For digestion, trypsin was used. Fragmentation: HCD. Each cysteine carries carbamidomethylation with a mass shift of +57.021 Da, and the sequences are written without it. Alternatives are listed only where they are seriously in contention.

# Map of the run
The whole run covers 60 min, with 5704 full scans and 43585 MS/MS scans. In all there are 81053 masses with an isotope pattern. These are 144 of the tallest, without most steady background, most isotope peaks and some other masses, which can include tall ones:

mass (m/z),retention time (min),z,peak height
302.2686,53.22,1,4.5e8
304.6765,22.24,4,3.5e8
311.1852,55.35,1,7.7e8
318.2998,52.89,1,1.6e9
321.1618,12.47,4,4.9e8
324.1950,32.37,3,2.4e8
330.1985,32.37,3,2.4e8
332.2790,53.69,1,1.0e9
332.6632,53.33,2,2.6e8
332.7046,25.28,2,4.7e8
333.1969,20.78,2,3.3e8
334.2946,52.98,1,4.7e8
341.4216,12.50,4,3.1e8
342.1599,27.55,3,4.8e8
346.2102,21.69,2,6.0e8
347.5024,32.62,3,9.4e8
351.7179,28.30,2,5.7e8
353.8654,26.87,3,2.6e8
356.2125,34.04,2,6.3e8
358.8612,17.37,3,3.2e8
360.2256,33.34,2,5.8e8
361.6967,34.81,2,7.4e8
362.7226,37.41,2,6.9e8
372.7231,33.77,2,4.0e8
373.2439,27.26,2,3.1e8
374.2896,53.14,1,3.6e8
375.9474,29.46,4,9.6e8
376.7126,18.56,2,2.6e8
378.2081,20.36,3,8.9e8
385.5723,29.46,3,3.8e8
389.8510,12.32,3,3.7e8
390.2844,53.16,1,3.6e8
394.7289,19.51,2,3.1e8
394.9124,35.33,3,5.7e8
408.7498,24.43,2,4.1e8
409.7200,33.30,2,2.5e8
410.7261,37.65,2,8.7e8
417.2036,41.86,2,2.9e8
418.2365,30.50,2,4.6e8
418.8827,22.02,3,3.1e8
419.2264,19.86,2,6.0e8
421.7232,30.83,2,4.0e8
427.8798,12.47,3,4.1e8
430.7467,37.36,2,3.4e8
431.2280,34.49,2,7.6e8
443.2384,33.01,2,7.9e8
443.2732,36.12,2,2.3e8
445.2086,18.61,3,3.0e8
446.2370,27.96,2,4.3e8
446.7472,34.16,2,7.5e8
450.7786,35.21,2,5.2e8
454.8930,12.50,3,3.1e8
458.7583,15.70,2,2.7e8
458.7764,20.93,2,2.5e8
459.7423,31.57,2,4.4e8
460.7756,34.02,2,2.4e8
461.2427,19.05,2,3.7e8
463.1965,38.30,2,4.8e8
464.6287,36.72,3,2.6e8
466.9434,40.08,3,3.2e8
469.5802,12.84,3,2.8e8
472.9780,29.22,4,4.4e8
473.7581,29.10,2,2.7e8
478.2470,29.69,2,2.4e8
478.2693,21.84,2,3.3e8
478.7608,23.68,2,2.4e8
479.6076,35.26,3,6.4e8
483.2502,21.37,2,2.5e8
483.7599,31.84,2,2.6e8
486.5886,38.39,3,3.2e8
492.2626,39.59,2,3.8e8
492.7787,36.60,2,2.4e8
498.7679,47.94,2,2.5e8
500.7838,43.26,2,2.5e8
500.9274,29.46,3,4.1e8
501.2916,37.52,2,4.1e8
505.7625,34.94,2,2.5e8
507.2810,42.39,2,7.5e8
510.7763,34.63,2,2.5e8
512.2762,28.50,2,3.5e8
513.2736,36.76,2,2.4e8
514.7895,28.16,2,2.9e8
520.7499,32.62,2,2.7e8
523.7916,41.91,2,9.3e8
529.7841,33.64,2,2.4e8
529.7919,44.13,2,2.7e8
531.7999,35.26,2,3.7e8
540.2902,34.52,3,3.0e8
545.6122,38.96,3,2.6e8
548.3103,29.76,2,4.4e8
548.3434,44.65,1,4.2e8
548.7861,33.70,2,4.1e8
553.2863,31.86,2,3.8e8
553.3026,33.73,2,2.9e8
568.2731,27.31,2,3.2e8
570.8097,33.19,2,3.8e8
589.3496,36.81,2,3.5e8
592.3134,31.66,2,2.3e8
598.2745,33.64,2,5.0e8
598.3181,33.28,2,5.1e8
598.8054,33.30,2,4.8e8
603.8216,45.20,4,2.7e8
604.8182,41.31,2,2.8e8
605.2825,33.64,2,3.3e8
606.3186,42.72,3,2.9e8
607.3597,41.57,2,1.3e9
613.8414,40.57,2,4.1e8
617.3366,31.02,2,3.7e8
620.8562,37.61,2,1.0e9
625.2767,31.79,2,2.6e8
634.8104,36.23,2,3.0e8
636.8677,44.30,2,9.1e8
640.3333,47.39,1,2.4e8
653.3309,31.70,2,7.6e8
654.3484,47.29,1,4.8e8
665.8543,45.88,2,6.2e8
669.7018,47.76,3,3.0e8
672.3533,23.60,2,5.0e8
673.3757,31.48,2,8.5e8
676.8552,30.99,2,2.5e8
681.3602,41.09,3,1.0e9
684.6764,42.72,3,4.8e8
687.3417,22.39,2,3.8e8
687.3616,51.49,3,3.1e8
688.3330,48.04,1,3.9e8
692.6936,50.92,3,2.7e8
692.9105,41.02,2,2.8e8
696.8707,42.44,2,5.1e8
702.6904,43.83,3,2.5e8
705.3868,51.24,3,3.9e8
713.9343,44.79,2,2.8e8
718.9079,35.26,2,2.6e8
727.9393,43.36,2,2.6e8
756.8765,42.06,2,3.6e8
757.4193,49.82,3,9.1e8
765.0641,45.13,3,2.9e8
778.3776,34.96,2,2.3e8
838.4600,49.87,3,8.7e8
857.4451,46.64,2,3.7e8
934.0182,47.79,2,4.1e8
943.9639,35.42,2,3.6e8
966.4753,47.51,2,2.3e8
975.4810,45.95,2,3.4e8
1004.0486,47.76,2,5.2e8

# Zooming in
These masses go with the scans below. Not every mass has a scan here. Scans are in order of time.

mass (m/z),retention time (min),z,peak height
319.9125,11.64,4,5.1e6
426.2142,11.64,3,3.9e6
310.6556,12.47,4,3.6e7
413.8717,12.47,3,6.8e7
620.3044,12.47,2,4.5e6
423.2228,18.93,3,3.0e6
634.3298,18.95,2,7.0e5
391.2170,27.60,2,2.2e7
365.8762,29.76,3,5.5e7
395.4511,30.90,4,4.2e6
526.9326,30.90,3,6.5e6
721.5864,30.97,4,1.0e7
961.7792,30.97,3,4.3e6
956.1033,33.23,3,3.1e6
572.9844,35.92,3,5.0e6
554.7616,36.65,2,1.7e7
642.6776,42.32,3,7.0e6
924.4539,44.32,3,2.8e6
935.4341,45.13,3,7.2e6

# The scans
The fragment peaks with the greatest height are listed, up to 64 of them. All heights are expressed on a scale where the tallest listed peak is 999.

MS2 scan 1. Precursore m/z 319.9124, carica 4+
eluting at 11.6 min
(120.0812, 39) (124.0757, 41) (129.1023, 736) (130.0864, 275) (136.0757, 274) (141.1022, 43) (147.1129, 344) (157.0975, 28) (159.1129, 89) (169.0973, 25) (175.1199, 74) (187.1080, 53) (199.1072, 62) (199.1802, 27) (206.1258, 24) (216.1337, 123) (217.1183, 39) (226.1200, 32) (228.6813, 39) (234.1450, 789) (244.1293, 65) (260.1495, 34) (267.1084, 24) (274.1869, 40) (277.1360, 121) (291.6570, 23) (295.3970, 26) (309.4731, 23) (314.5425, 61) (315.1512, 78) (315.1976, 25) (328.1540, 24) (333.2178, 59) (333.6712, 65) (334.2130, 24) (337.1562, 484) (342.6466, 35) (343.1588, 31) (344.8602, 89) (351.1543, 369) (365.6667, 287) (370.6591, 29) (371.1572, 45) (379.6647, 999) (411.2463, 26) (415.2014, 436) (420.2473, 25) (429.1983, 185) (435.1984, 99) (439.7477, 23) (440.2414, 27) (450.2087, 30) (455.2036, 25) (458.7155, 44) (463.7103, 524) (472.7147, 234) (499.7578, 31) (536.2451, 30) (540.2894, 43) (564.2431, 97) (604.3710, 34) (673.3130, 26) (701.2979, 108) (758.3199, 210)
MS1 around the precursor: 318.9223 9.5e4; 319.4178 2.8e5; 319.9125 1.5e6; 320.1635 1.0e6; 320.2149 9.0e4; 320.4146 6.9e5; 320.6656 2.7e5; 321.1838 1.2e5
Peak identities:
147.1129  y(1) +K
234.1450  y(2) +S
420.2473  y(4) +SV
435.1984  b(3) +YRD
564.2431  b(4) +E
701.2979  b(5) +H
351.1543  b(5)^2
758.3199  b(6) +G
379.6647  b(6)^2
429.1983  b(7)^2 +V
472.7147  b(8)^2 +S
129.1023  y(1)-18
130.0864  y(1)-17
216.1337  y(2)-18
217.1183  y(2)-17
370.6591  b(6)-18^2
463.7103  b(8)-18^2
536.2451  a(4)
157.0975  internal GV
159.1129  internal VS-28
169.0973  internal VS-18
187.1080  internal VS
226.1200  internal GVS-18
244.1293  internal GVS
267.1084  internal EH
136.0757  imm Y
Best hit: YRDEHGVSVSK
How sure: 0.99

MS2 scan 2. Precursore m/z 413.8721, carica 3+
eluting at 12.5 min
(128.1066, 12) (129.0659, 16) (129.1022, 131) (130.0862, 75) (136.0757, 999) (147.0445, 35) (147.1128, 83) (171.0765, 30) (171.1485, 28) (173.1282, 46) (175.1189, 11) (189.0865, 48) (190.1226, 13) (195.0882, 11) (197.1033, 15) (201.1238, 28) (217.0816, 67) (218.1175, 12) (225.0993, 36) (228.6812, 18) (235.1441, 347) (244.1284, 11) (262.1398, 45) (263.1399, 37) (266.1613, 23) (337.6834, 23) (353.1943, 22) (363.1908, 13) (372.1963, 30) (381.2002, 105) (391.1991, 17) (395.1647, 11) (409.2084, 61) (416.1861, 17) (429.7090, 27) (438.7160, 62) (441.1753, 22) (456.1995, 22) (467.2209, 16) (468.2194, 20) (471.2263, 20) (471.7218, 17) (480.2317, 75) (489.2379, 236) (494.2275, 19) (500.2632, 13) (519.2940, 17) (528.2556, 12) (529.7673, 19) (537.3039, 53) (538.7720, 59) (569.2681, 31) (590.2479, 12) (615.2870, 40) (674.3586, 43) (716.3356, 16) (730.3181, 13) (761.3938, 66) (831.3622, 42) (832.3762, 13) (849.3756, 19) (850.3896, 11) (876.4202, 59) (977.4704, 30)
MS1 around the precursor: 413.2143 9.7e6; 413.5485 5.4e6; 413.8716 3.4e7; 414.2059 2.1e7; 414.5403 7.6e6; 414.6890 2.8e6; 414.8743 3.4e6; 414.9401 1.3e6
Peak identities:
147.1128  y(1) +K
262.1398  y(2) +D
409.2084  y(3) +F
537.3039  y(4) +K
674.3586  y(5) +H
337.6834  y(5)^2
761.3938  y(6) +S
381.2002  y(6)^2
876.4202  y(7) +D
438.7160  y(7)^2
977.4704  y(8) +T
489.2379  y(8)^2
538.7720  y(9)^2 +V
263.1399  b(2) +YV
129.1022  y(1)-18
130.0862  y(1)-17
244.1284  y(2)-18
391.1991  y(3)-18
519.2940  y(4)-18
372.1963  y(6)-18^2
429.7090  y(7)-18^2
480.2317  y(8)-18^2
529.7673  y(9)-18^2
235.1441  a(2)
173.1282  internal VT-28
189.0865  internal TD-28
197.1033  internal SH-28
201.1238  internal VT
217.0816  internal TD
225.0993  internal SH
266.1613  internal HK
353.1943  internal SHK
441.1753  internal TDSH
468.2194  internal DSHK
500.2632  internal SHKF
528.2556  internal HKFD
136.0757  imm Y
Best hit: YVTDSHKFDK
How sure: 0.99

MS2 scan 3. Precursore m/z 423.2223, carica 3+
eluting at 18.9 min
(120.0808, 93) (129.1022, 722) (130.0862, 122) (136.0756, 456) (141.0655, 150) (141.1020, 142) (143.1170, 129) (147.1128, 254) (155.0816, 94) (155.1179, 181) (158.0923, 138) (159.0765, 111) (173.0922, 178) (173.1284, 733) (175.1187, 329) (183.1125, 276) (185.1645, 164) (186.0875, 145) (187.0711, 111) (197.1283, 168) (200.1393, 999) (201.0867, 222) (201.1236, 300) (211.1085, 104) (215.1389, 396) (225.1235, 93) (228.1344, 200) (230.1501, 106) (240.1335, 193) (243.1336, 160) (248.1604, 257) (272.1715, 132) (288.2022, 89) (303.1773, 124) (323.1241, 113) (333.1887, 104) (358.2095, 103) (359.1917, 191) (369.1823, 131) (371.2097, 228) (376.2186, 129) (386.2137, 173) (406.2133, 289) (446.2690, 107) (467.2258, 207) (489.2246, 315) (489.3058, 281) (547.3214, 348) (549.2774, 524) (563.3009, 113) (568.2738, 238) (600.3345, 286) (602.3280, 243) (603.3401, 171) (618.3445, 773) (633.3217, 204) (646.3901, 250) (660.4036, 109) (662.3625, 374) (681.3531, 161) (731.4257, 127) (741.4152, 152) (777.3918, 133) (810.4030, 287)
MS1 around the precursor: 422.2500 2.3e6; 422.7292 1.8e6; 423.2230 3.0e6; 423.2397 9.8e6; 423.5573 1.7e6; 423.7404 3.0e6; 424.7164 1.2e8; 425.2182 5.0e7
Peak identities:
175.1187  y(1) +R
467.2258  y(3) +YE
568.2738  y(4) +T
681.3531  y(5) +L
810.4030  y(6) +E
201.1236  b(2) +TV
158.0923  y(1)-17
183.1125  b(2)-18
173.1284  a(2)
136.0756  imm Y
Best hit: TVEKELTYER
How sure: 0.99

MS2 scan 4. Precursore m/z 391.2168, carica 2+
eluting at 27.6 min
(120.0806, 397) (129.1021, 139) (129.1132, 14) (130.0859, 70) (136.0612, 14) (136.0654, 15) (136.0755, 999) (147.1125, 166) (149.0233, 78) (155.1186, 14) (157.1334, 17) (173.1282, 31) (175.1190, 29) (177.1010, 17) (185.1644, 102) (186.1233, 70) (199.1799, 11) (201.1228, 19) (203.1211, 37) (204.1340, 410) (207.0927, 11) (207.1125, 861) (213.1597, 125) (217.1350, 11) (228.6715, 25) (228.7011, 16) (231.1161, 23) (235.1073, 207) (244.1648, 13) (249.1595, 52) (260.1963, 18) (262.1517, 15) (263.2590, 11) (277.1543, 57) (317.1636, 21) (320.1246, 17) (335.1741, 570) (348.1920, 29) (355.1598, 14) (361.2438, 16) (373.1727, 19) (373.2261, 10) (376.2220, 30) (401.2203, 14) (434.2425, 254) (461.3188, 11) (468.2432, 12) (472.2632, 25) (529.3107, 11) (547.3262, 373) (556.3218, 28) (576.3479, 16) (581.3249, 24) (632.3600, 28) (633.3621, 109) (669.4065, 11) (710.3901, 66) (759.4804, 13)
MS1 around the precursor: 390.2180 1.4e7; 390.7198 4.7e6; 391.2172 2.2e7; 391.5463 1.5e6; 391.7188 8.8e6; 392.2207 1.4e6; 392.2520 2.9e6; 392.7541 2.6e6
Peak identities:
147.1125  y(1) +K
204.1340  y(2) +G
335.1741  y(3) +M
434.2425  y(4) +V
547.3262  y(5) +L
710.3901  y(6) +Y
235.1073  b(2) +AY
348.1920  b(3) +L
129.1021  y(1)-18
130.0859  y(1)-17
186.1233  y(2)-18
317.1636  y(3)-18
207.1125  a(2)
185.1644  internal LV-28
203.1211  internal VM-28
213.1597  internal LV
231.1161  internal VM
249.1595  internal YL-28
277.1543  internal YL
376.2220  internal YLV
401.2203  internal LVMG
136.0755  imm Y
Best hit: AYLVMGK
How sure: 0.95

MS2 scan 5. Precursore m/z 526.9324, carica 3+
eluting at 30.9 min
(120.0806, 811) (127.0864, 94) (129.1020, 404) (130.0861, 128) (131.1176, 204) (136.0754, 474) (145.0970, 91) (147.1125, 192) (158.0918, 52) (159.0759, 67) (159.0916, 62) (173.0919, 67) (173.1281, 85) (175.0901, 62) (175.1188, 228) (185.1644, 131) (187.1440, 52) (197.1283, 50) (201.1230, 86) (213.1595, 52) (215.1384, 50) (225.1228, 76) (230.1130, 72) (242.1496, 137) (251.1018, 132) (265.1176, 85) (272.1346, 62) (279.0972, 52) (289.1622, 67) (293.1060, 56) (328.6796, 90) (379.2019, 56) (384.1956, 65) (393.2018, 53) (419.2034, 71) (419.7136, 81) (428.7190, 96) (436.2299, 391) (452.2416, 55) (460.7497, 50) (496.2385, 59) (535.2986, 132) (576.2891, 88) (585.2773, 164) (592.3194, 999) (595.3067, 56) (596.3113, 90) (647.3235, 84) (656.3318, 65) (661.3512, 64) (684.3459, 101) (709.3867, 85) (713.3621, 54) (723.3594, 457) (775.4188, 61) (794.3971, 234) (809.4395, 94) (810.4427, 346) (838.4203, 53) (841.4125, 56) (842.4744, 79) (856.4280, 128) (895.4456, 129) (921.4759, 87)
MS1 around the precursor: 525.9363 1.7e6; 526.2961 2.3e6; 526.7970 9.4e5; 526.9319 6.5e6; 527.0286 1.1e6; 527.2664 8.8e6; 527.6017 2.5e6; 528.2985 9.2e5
Peak identities:
175.1188  y(1) +R
289.1622  y(2) +N
436.2299  y(3) +F
535.2986  y(4) +V
592.3194  y(5) +G
723.3594  y(6) +M
794.3971  y(7) +A
895.4456  y(8) +T
585.2773  b(5)
684.3459  b(6) +V
393.2018  b(7)^2 +T
856.4280  b(8) +A
428.7190  b(8)^2
158.0918  y(1)-17
272.1346  y(2)-17
419.2034  y(3)-17
452.2416  b(4)-18
384.1956  b(7)-18^2
838.4203  b(8)-18
419.7136  b(8)-18^2
145.0970  internal TA-28
173.0919  internal TA
173.1281  internal VT-28
201.1230  internal VT
120.0806  imm F
Best hit: FGKHDVTAMGVFNR
How sure: 0.99

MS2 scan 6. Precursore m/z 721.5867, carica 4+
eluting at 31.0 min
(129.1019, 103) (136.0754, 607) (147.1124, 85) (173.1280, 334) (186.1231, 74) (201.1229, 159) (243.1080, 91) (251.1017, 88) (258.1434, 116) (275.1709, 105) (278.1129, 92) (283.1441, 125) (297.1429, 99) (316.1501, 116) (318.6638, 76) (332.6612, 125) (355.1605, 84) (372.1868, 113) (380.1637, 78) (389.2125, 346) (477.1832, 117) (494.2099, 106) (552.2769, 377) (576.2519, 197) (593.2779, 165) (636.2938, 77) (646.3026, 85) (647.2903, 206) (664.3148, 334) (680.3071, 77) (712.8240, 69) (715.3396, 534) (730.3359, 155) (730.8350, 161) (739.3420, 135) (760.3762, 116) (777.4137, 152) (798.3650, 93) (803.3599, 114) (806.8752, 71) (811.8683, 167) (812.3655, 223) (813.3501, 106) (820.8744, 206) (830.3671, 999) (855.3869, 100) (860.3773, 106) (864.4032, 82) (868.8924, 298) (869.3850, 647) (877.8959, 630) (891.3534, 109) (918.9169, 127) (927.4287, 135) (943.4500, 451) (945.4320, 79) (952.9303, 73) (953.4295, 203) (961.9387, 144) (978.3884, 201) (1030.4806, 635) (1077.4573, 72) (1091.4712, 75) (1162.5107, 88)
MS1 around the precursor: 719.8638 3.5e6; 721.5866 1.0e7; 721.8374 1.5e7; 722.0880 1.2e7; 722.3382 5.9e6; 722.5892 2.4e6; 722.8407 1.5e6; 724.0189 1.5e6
Peak identities:
147.1124  y(1) +K
275.1709  y(2) +Q
389.2125  y(3) +N
552.2769  y(4) +Y
715.3396  y(5) +Y
830.3671  y(6) +D
943.4500  y(7) +L
1030.4806  y(8) +S
953.4295  y(16)^2
243.1080  b(2) +QN
380.1637  b(3) +H
494.2099  b(4) +N
593.2779  b(5) +V
297.1429  b(5)^2
664.3148  b(6) +A
332.6612  b(6)^2
739.3420  b(15)^2
820.8744  b(16)^2 +Y
877.8959  b(17)^2 +N
927.4287  b(18)^2 +V
129.1019  y(1)-18
258.1434  y(2)-17
372.1868  y(3)-17
477.1832  b(4)-17
576.2519  b(5)-17
646.3026  b(6)-18
647.2903  b(6)-17
760.3762  b(7)-17
636.2938  b(13)-18^2
680.3071  b(14)-17^2
730.3359  b(15)-18^2
730.8350  b(15)-17^2
811.8683  b(16)-18^2
868.8924  b(17)-18^2
869.3850  b(17)-17^2
918.9169  b(18)-17^2
961.9387  b(19)-18^2
173.1280  internal LS-28
201.1229  internal LS
278.1129  internal YN
316.1501  internal SLD
136.0754  imm Y
812.3655  b(16)-18^2 13C
Best hit: QNHNVALSGGSSHSTYNVSLDYYNQK
How sure: 0.99

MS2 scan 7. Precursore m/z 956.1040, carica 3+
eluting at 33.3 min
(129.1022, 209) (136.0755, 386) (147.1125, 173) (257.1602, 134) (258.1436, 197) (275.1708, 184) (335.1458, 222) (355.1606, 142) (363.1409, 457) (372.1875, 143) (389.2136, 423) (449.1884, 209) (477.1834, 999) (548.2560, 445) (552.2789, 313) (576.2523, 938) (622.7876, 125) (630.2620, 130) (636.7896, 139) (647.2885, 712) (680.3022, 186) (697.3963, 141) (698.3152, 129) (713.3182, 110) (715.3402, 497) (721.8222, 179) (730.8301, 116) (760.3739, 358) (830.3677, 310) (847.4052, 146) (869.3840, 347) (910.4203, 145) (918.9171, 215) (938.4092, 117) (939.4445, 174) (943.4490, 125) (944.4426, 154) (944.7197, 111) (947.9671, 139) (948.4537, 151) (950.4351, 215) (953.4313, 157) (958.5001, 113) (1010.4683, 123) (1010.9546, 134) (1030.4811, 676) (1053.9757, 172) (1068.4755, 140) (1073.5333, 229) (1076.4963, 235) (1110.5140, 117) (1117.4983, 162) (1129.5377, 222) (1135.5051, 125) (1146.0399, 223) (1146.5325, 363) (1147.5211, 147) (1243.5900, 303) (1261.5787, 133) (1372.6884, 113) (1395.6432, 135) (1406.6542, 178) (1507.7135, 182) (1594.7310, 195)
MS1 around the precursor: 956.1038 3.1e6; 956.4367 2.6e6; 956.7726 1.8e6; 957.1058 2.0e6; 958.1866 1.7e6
Compared with scan 6, the neutral mass is about 17.03 Da lighter. The peaks in common include that scan's y(2), y(3), y(4), y(5), y(6), y(7), y(8) and y(16)^2. Shifted by that mass, divided by the ion's charge: that scan's b(3) to 363.1409, b(4) to 477.1834, b(5) to 576.2523, b(6) to 647.2885, b(15)^2 to 730.8301.
Peak identities:
147.1125  y(1) +K
275.1708  y(2) +Q
389.2136  y(3) +N
552.2789  y(4) +Y
715.3402  y(5) +Y
830.3677  y(6) +D
943.4490  y(7) +L
1030.4811  y(8) +S
1129.5377  y(9) +V
1243.5900  y(10) +N
1406.6542  y(11) +Y
1507.7135  y(12) +T
1594.7310  y(13) +S
953.4313  y(16)^2 +SSH
1010.4683  y(18)^2 +GG
1053.9757  y(19)^2 +S
1110.5140  y(20)^2 +L
1146.0399  y(21)^2 +A
363.1409  b(3) +(-17.03)-QNH
477.1834  b(4) +N
576.2523  b(5) +V
647.2885  b(6) +A
760.3739  b(7) +L
847.4052  b(8) +S
1135.5051  b(12)
636.7896  b(13)^2 +H
680.3022  b(14)^2 +S
730.8301  b(15)^2 +T
869.3840  b(17)^2 +YN
918.9171  b(18)^2 +V
1076.4963  b(21)^2 +SLD
129.1022  y(1)-18
257.1602  y(2)-18
258.1436  y(2)-17
372.1875  y(3)-17
698.3152  y(5)-17
630.2620  b(6)-17
1117.4983  b(12)-18
721.8222  b(15)-18^2
335.1458  a(3)
449.1884  a(4)
548.2560  a(5)
950.4351  precursor-17^3
136.0755  imm Y
1146.5325  y(21)^2 13C
Best hit: (-17.03)-QNHNVALSGGSSHSTYNVSLDYYNQK
How sure: 0.99

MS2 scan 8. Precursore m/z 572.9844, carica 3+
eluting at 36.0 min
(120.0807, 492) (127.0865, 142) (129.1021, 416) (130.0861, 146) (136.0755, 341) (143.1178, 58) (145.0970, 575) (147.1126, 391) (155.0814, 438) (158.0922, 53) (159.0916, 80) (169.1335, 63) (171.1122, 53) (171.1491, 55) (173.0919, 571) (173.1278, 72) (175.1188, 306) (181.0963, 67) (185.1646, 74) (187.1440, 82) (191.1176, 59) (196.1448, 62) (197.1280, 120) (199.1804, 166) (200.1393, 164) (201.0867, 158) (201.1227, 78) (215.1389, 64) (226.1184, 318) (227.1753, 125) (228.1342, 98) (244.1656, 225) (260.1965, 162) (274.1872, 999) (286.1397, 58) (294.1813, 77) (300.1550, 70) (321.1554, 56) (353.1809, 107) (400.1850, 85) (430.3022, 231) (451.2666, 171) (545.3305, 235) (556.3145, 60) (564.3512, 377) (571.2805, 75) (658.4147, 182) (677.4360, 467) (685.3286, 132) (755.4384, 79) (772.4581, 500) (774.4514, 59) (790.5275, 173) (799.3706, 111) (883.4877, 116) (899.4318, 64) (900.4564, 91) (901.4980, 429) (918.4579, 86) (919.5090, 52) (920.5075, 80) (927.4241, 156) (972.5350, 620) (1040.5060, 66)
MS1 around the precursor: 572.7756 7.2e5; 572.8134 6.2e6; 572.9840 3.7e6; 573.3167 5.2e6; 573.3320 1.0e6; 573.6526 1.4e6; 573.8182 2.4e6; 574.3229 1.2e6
Peak identities:
175.1188  y(1) +R
451.2666  y(3) +LY
564.3512  y(4) +I
677.4360  y(5) +I
790.5275  y(6) +L
571.2805  b(5)
286.1397  b(5)^2
685.3286  b(6) +N
799.3706  b(7) +N
400.1850  b(7)^2
927.4241  b(8) +Q
1040.5060  b(9) +L
158.0922  y(1)-17
321.1554  y(2)-17
899.4318  a(8)
136.0755  imm Y
Best hit: GERVENNQLIILYR
How sure: 0.99

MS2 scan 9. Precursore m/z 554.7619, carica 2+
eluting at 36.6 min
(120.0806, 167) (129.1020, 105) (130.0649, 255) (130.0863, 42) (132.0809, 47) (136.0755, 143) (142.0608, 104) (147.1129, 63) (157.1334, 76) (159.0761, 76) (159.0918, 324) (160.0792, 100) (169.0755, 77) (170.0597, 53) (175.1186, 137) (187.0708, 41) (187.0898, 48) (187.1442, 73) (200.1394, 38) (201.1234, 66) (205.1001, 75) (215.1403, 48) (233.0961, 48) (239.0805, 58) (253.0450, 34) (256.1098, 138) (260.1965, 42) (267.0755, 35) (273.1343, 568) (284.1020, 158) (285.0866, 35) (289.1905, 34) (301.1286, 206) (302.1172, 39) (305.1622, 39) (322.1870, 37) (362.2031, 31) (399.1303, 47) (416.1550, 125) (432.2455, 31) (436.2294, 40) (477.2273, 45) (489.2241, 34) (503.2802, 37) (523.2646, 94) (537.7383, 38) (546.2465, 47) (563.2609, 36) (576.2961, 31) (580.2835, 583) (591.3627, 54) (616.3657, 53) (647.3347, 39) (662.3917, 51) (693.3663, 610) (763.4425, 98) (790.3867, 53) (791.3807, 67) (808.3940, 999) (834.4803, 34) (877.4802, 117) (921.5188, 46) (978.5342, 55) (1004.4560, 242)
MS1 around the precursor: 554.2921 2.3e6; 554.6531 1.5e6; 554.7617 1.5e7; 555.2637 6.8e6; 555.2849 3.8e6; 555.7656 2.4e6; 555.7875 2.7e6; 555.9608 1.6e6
Peak identities:
175.1186  y(1) +R
322.1870  y(2) +F
436.2294  y(3) +N
523.2646  y(4) +S
580.2835  y(5) +G
693.3663  y(6) +L
808.3940  y(7) +D
301.1286  b(2) +NW
416.1550  b(3) +D
305.1622  y(2)-17
563.2609  y(5)-17
790.3867  y(7)-18
489.2241  y(8)-17^2
284.1020  b(2)-17
399.1303  b(3)-17
273.1343  a(2)
546.2465  precursor-17^2
120.0806  imm F
159.0918  imm W
Best hit: NWDLGSNFR
How sure: 0.99

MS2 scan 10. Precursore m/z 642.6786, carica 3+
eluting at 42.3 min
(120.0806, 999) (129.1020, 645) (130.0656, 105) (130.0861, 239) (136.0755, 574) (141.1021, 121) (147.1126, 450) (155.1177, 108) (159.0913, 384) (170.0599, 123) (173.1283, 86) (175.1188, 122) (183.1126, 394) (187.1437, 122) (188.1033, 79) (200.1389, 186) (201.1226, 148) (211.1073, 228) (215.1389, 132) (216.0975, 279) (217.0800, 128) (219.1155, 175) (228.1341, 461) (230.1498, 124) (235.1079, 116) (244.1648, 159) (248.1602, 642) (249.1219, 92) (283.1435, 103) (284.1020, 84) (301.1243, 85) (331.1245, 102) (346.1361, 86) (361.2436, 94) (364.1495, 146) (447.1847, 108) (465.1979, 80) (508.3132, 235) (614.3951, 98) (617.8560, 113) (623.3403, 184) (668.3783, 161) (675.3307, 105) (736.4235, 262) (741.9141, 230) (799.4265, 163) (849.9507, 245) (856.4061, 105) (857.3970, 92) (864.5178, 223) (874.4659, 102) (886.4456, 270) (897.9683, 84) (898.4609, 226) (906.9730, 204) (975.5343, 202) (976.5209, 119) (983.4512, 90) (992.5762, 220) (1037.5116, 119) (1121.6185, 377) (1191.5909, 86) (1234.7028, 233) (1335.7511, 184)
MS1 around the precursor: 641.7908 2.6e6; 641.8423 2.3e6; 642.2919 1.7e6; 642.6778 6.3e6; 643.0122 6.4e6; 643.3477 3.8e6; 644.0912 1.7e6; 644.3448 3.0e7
Peak identities:
147.1126  y(1) +K
248.1602  y(2) +T
361.2436  y(3) +I
508.3132  y(4) +F
623.3403  y(5) +D
736.4235  y(6) +L
864.5178  y(7) +K
992.5762  y(8) +Q
1121.6185  y(9) +E
1234.7028  y(10) +L
617.8560  y(10)^2
1335.7511  y(11) +T
668.3783  y(11)^2
741.9141  y(12)^2 +F
799.4265  y(13)^2 +D
849.9507  y(14)^2 +T
906.9730  y(15)^2 +N
228.1341  b(2) +IN
129.1020  y(1)-18
130.0861  y(1)-17
230.1498  y(2)-18
897.9683  y(15)-18^2
898.4609  y(15)-17^2
211.1073  b(2)-17
200.1389  a(2)
187.1437  internal TL-28
188.1033  internal NT-28
215.1389  internal TL
216.0975  internal NT
217.0800  internal TD
249.1219  internal FT
331.1245  internal NTD
364.1495  internal TDF
465.1979  internal TDFT
120.0806  imm F
Best hit: INTDFTLEQKLDFITK
How sure: 0.99

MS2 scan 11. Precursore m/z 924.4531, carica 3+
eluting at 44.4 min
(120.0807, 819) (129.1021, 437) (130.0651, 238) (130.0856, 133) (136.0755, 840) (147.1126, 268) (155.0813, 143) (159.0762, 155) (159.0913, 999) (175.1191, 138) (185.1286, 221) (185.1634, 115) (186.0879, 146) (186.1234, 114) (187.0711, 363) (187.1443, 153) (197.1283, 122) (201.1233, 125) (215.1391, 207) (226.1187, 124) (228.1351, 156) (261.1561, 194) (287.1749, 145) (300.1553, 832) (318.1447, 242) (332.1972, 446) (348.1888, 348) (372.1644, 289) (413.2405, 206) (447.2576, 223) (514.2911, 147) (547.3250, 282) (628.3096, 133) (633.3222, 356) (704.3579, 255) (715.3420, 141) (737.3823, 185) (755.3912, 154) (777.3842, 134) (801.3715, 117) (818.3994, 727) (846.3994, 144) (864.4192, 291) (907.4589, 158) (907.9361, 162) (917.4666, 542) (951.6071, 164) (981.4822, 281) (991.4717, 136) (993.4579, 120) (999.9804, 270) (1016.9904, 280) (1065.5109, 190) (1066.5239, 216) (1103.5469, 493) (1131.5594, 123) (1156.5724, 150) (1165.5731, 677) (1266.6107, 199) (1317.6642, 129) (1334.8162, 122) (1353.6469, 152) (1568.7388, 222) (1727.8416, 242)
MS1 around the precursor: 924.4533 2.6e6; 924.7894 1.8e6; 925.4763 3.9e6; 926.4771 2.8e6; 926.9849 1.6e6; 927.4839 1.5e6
Peak identities:
147.1126  y(1) +K
261.1561  y(2) +N
348.1888  y(3) +S
447.2576  y(4) +V
633.3222  y(6) +GE
704.3579  y(7) +A
818.3994  y(8) +N
917.4666  y(9) +V
1103.5469  y(10) +W
1266.6107  y(11) +Y
1353.6469  y(12) +S
1568.7388  y(15) +GGT
999.9804  y(19)^2
187.0711  b(2) +DA
300.1553  b(3) +L
413.2405  b(4) +L
514.2911  b(5) +T
1317.6642  b(14)
129.1021  y(1)-18
130.0856  y(1)-17
801.3715  y(8)-17
991.4717  y(19)-17^2
755.3912  b(8)-18
159.0762  a(2)
155.0813  internal PG
185.1286  internal AL
186.0879  internal NA
187.1443  internal LT-28
197.1283  internal LT-18
215.1391  internal LT
226.1187  internal APG
228.1351  internal LGG
318.1447  internal PGY
136.0755  imm Y
159.0913  imm W
Best hit: DALLTTSAPGYLGGTSYWVNAGEVSNK
How sure: 0.99

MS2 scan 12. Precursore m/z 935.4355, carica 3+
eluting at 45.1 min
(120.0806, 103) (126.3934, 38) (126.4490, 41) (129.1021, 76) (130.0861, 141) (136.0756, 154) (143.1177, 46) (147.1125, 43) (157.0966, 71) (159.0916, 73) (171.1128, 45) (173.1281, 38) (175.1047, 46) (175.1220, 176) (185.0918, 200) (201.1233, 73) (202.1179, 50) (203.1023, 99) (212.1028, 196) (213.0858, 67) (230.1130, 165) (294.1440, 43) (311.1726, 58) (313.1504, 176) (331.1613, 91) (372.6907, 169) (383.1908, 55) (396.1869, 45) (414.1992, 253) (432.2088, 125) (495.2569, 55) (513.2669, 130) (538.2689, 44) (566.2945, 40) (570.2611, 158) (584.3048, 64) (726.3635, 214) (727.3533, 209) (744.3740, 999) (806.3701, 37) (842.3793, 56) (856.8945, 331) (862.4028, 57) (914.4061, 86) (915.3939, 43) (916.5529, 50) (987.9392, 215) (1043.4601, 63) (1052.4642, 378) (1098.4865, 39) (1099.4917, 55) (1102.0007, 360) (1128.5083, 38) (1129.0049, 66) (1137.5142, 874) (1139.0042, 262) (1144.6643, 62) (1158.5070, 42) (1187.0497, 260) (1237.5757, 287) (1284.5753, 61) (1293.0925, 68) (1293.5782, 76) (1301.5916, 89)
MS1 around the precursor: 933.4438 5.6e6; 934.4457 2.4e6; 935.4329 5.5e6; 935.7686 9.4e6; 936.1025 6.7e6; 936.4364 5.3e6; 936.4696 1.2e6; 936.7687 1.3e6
Peak identities:
744.3740  y(6)
372.6907  y(6)^2
1301.5916  y(11)
806.3701  y(13)^2 +FY
856.8945  y(14)^2 +T
914.4061  y(15)^2 +D
987.9392  y(16)^2 +F
1052.4642  y(17)^2 +E
1102.0007  y(18)^2 +V
1137.5142  y(19)^2 +A
1187.0497  y(20)^2 +V
1237.5757  y(21)^2 +T
203.1023  b(2) +TT
331.1613  b(3) +Q
432.2088  b(4) +T
726.3635  y(6)-18
727.3533  y(6)-17
842.3793  y(7)-17
1099.4917  y(9)-17
1284.5753  y(11)-17
1043.4601  y(17)-18^2
1128.5083  y(19)-18^2
1129.0049  y(19)-17^2
1293.0925  y(22)-17^2
185.0918  b(2)-18
313.1504  b(3)-18
414.1992  b(4)-18
513.2669  b(5)-18
584.3048  b(6)-18
175.1047  a(2)
143.1177  internal VA-28
171.1128  internal VA
173.1281  internal TV-28
201.1233  internal TV
202.1179  internal TQ-28
212.1028  internal TQ-18
213.0858  internal DP
230.1130  internal TQ
570.2611  internal PSNRD
120.0806  imm F
136.0756  imm Y
159.0916  imm W
Best hit: TTQTVAVEFDTFYNAAWDPSNRDR
How sure: 0.99

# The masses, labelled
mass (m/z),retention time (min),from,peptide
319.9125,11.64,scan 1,YRDEHGVSVSK
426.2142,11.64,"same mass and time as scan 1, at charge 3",YRDEHGVSVSK
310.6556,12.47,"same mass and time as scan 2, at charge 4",YVTDSHKFDK
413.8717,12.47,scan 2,YVTDSHKFDK
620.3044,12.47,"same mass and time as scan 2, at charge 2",YVTDSHKFDK
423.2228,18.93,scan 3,TVEKELTYER
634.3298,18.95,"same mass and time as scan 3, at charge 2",TVEKELTYER
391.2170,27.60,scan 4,AYLVMGK
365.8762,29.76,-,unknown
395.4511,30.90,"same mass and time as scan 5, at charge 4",FGKHDVTAMGVFNR
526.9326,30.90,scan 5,FGKHDVTAMGVFNR
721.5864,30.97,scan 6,QNHNVALSGGSSHSTYNVSLDYYNQK
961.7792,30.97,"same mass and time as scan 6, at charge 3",QNHNVALSGGSSHSTYNVSLDYYNQK
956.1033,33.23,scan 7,(-17.03)-QNHNVALSGGSSHSTYNVSLDYYNQK
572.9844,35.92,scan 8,GERVENNQLIILYR
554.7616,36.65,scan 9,NWDLGSNFR
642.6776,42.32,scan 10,INTDFTLEQKLDFITK
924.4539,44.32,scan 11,DALLTTSAPGYLGGTSYWVNAGEVSNK
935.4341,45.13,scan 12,TTQTVAVEFDTFYNAAWDPSNRDR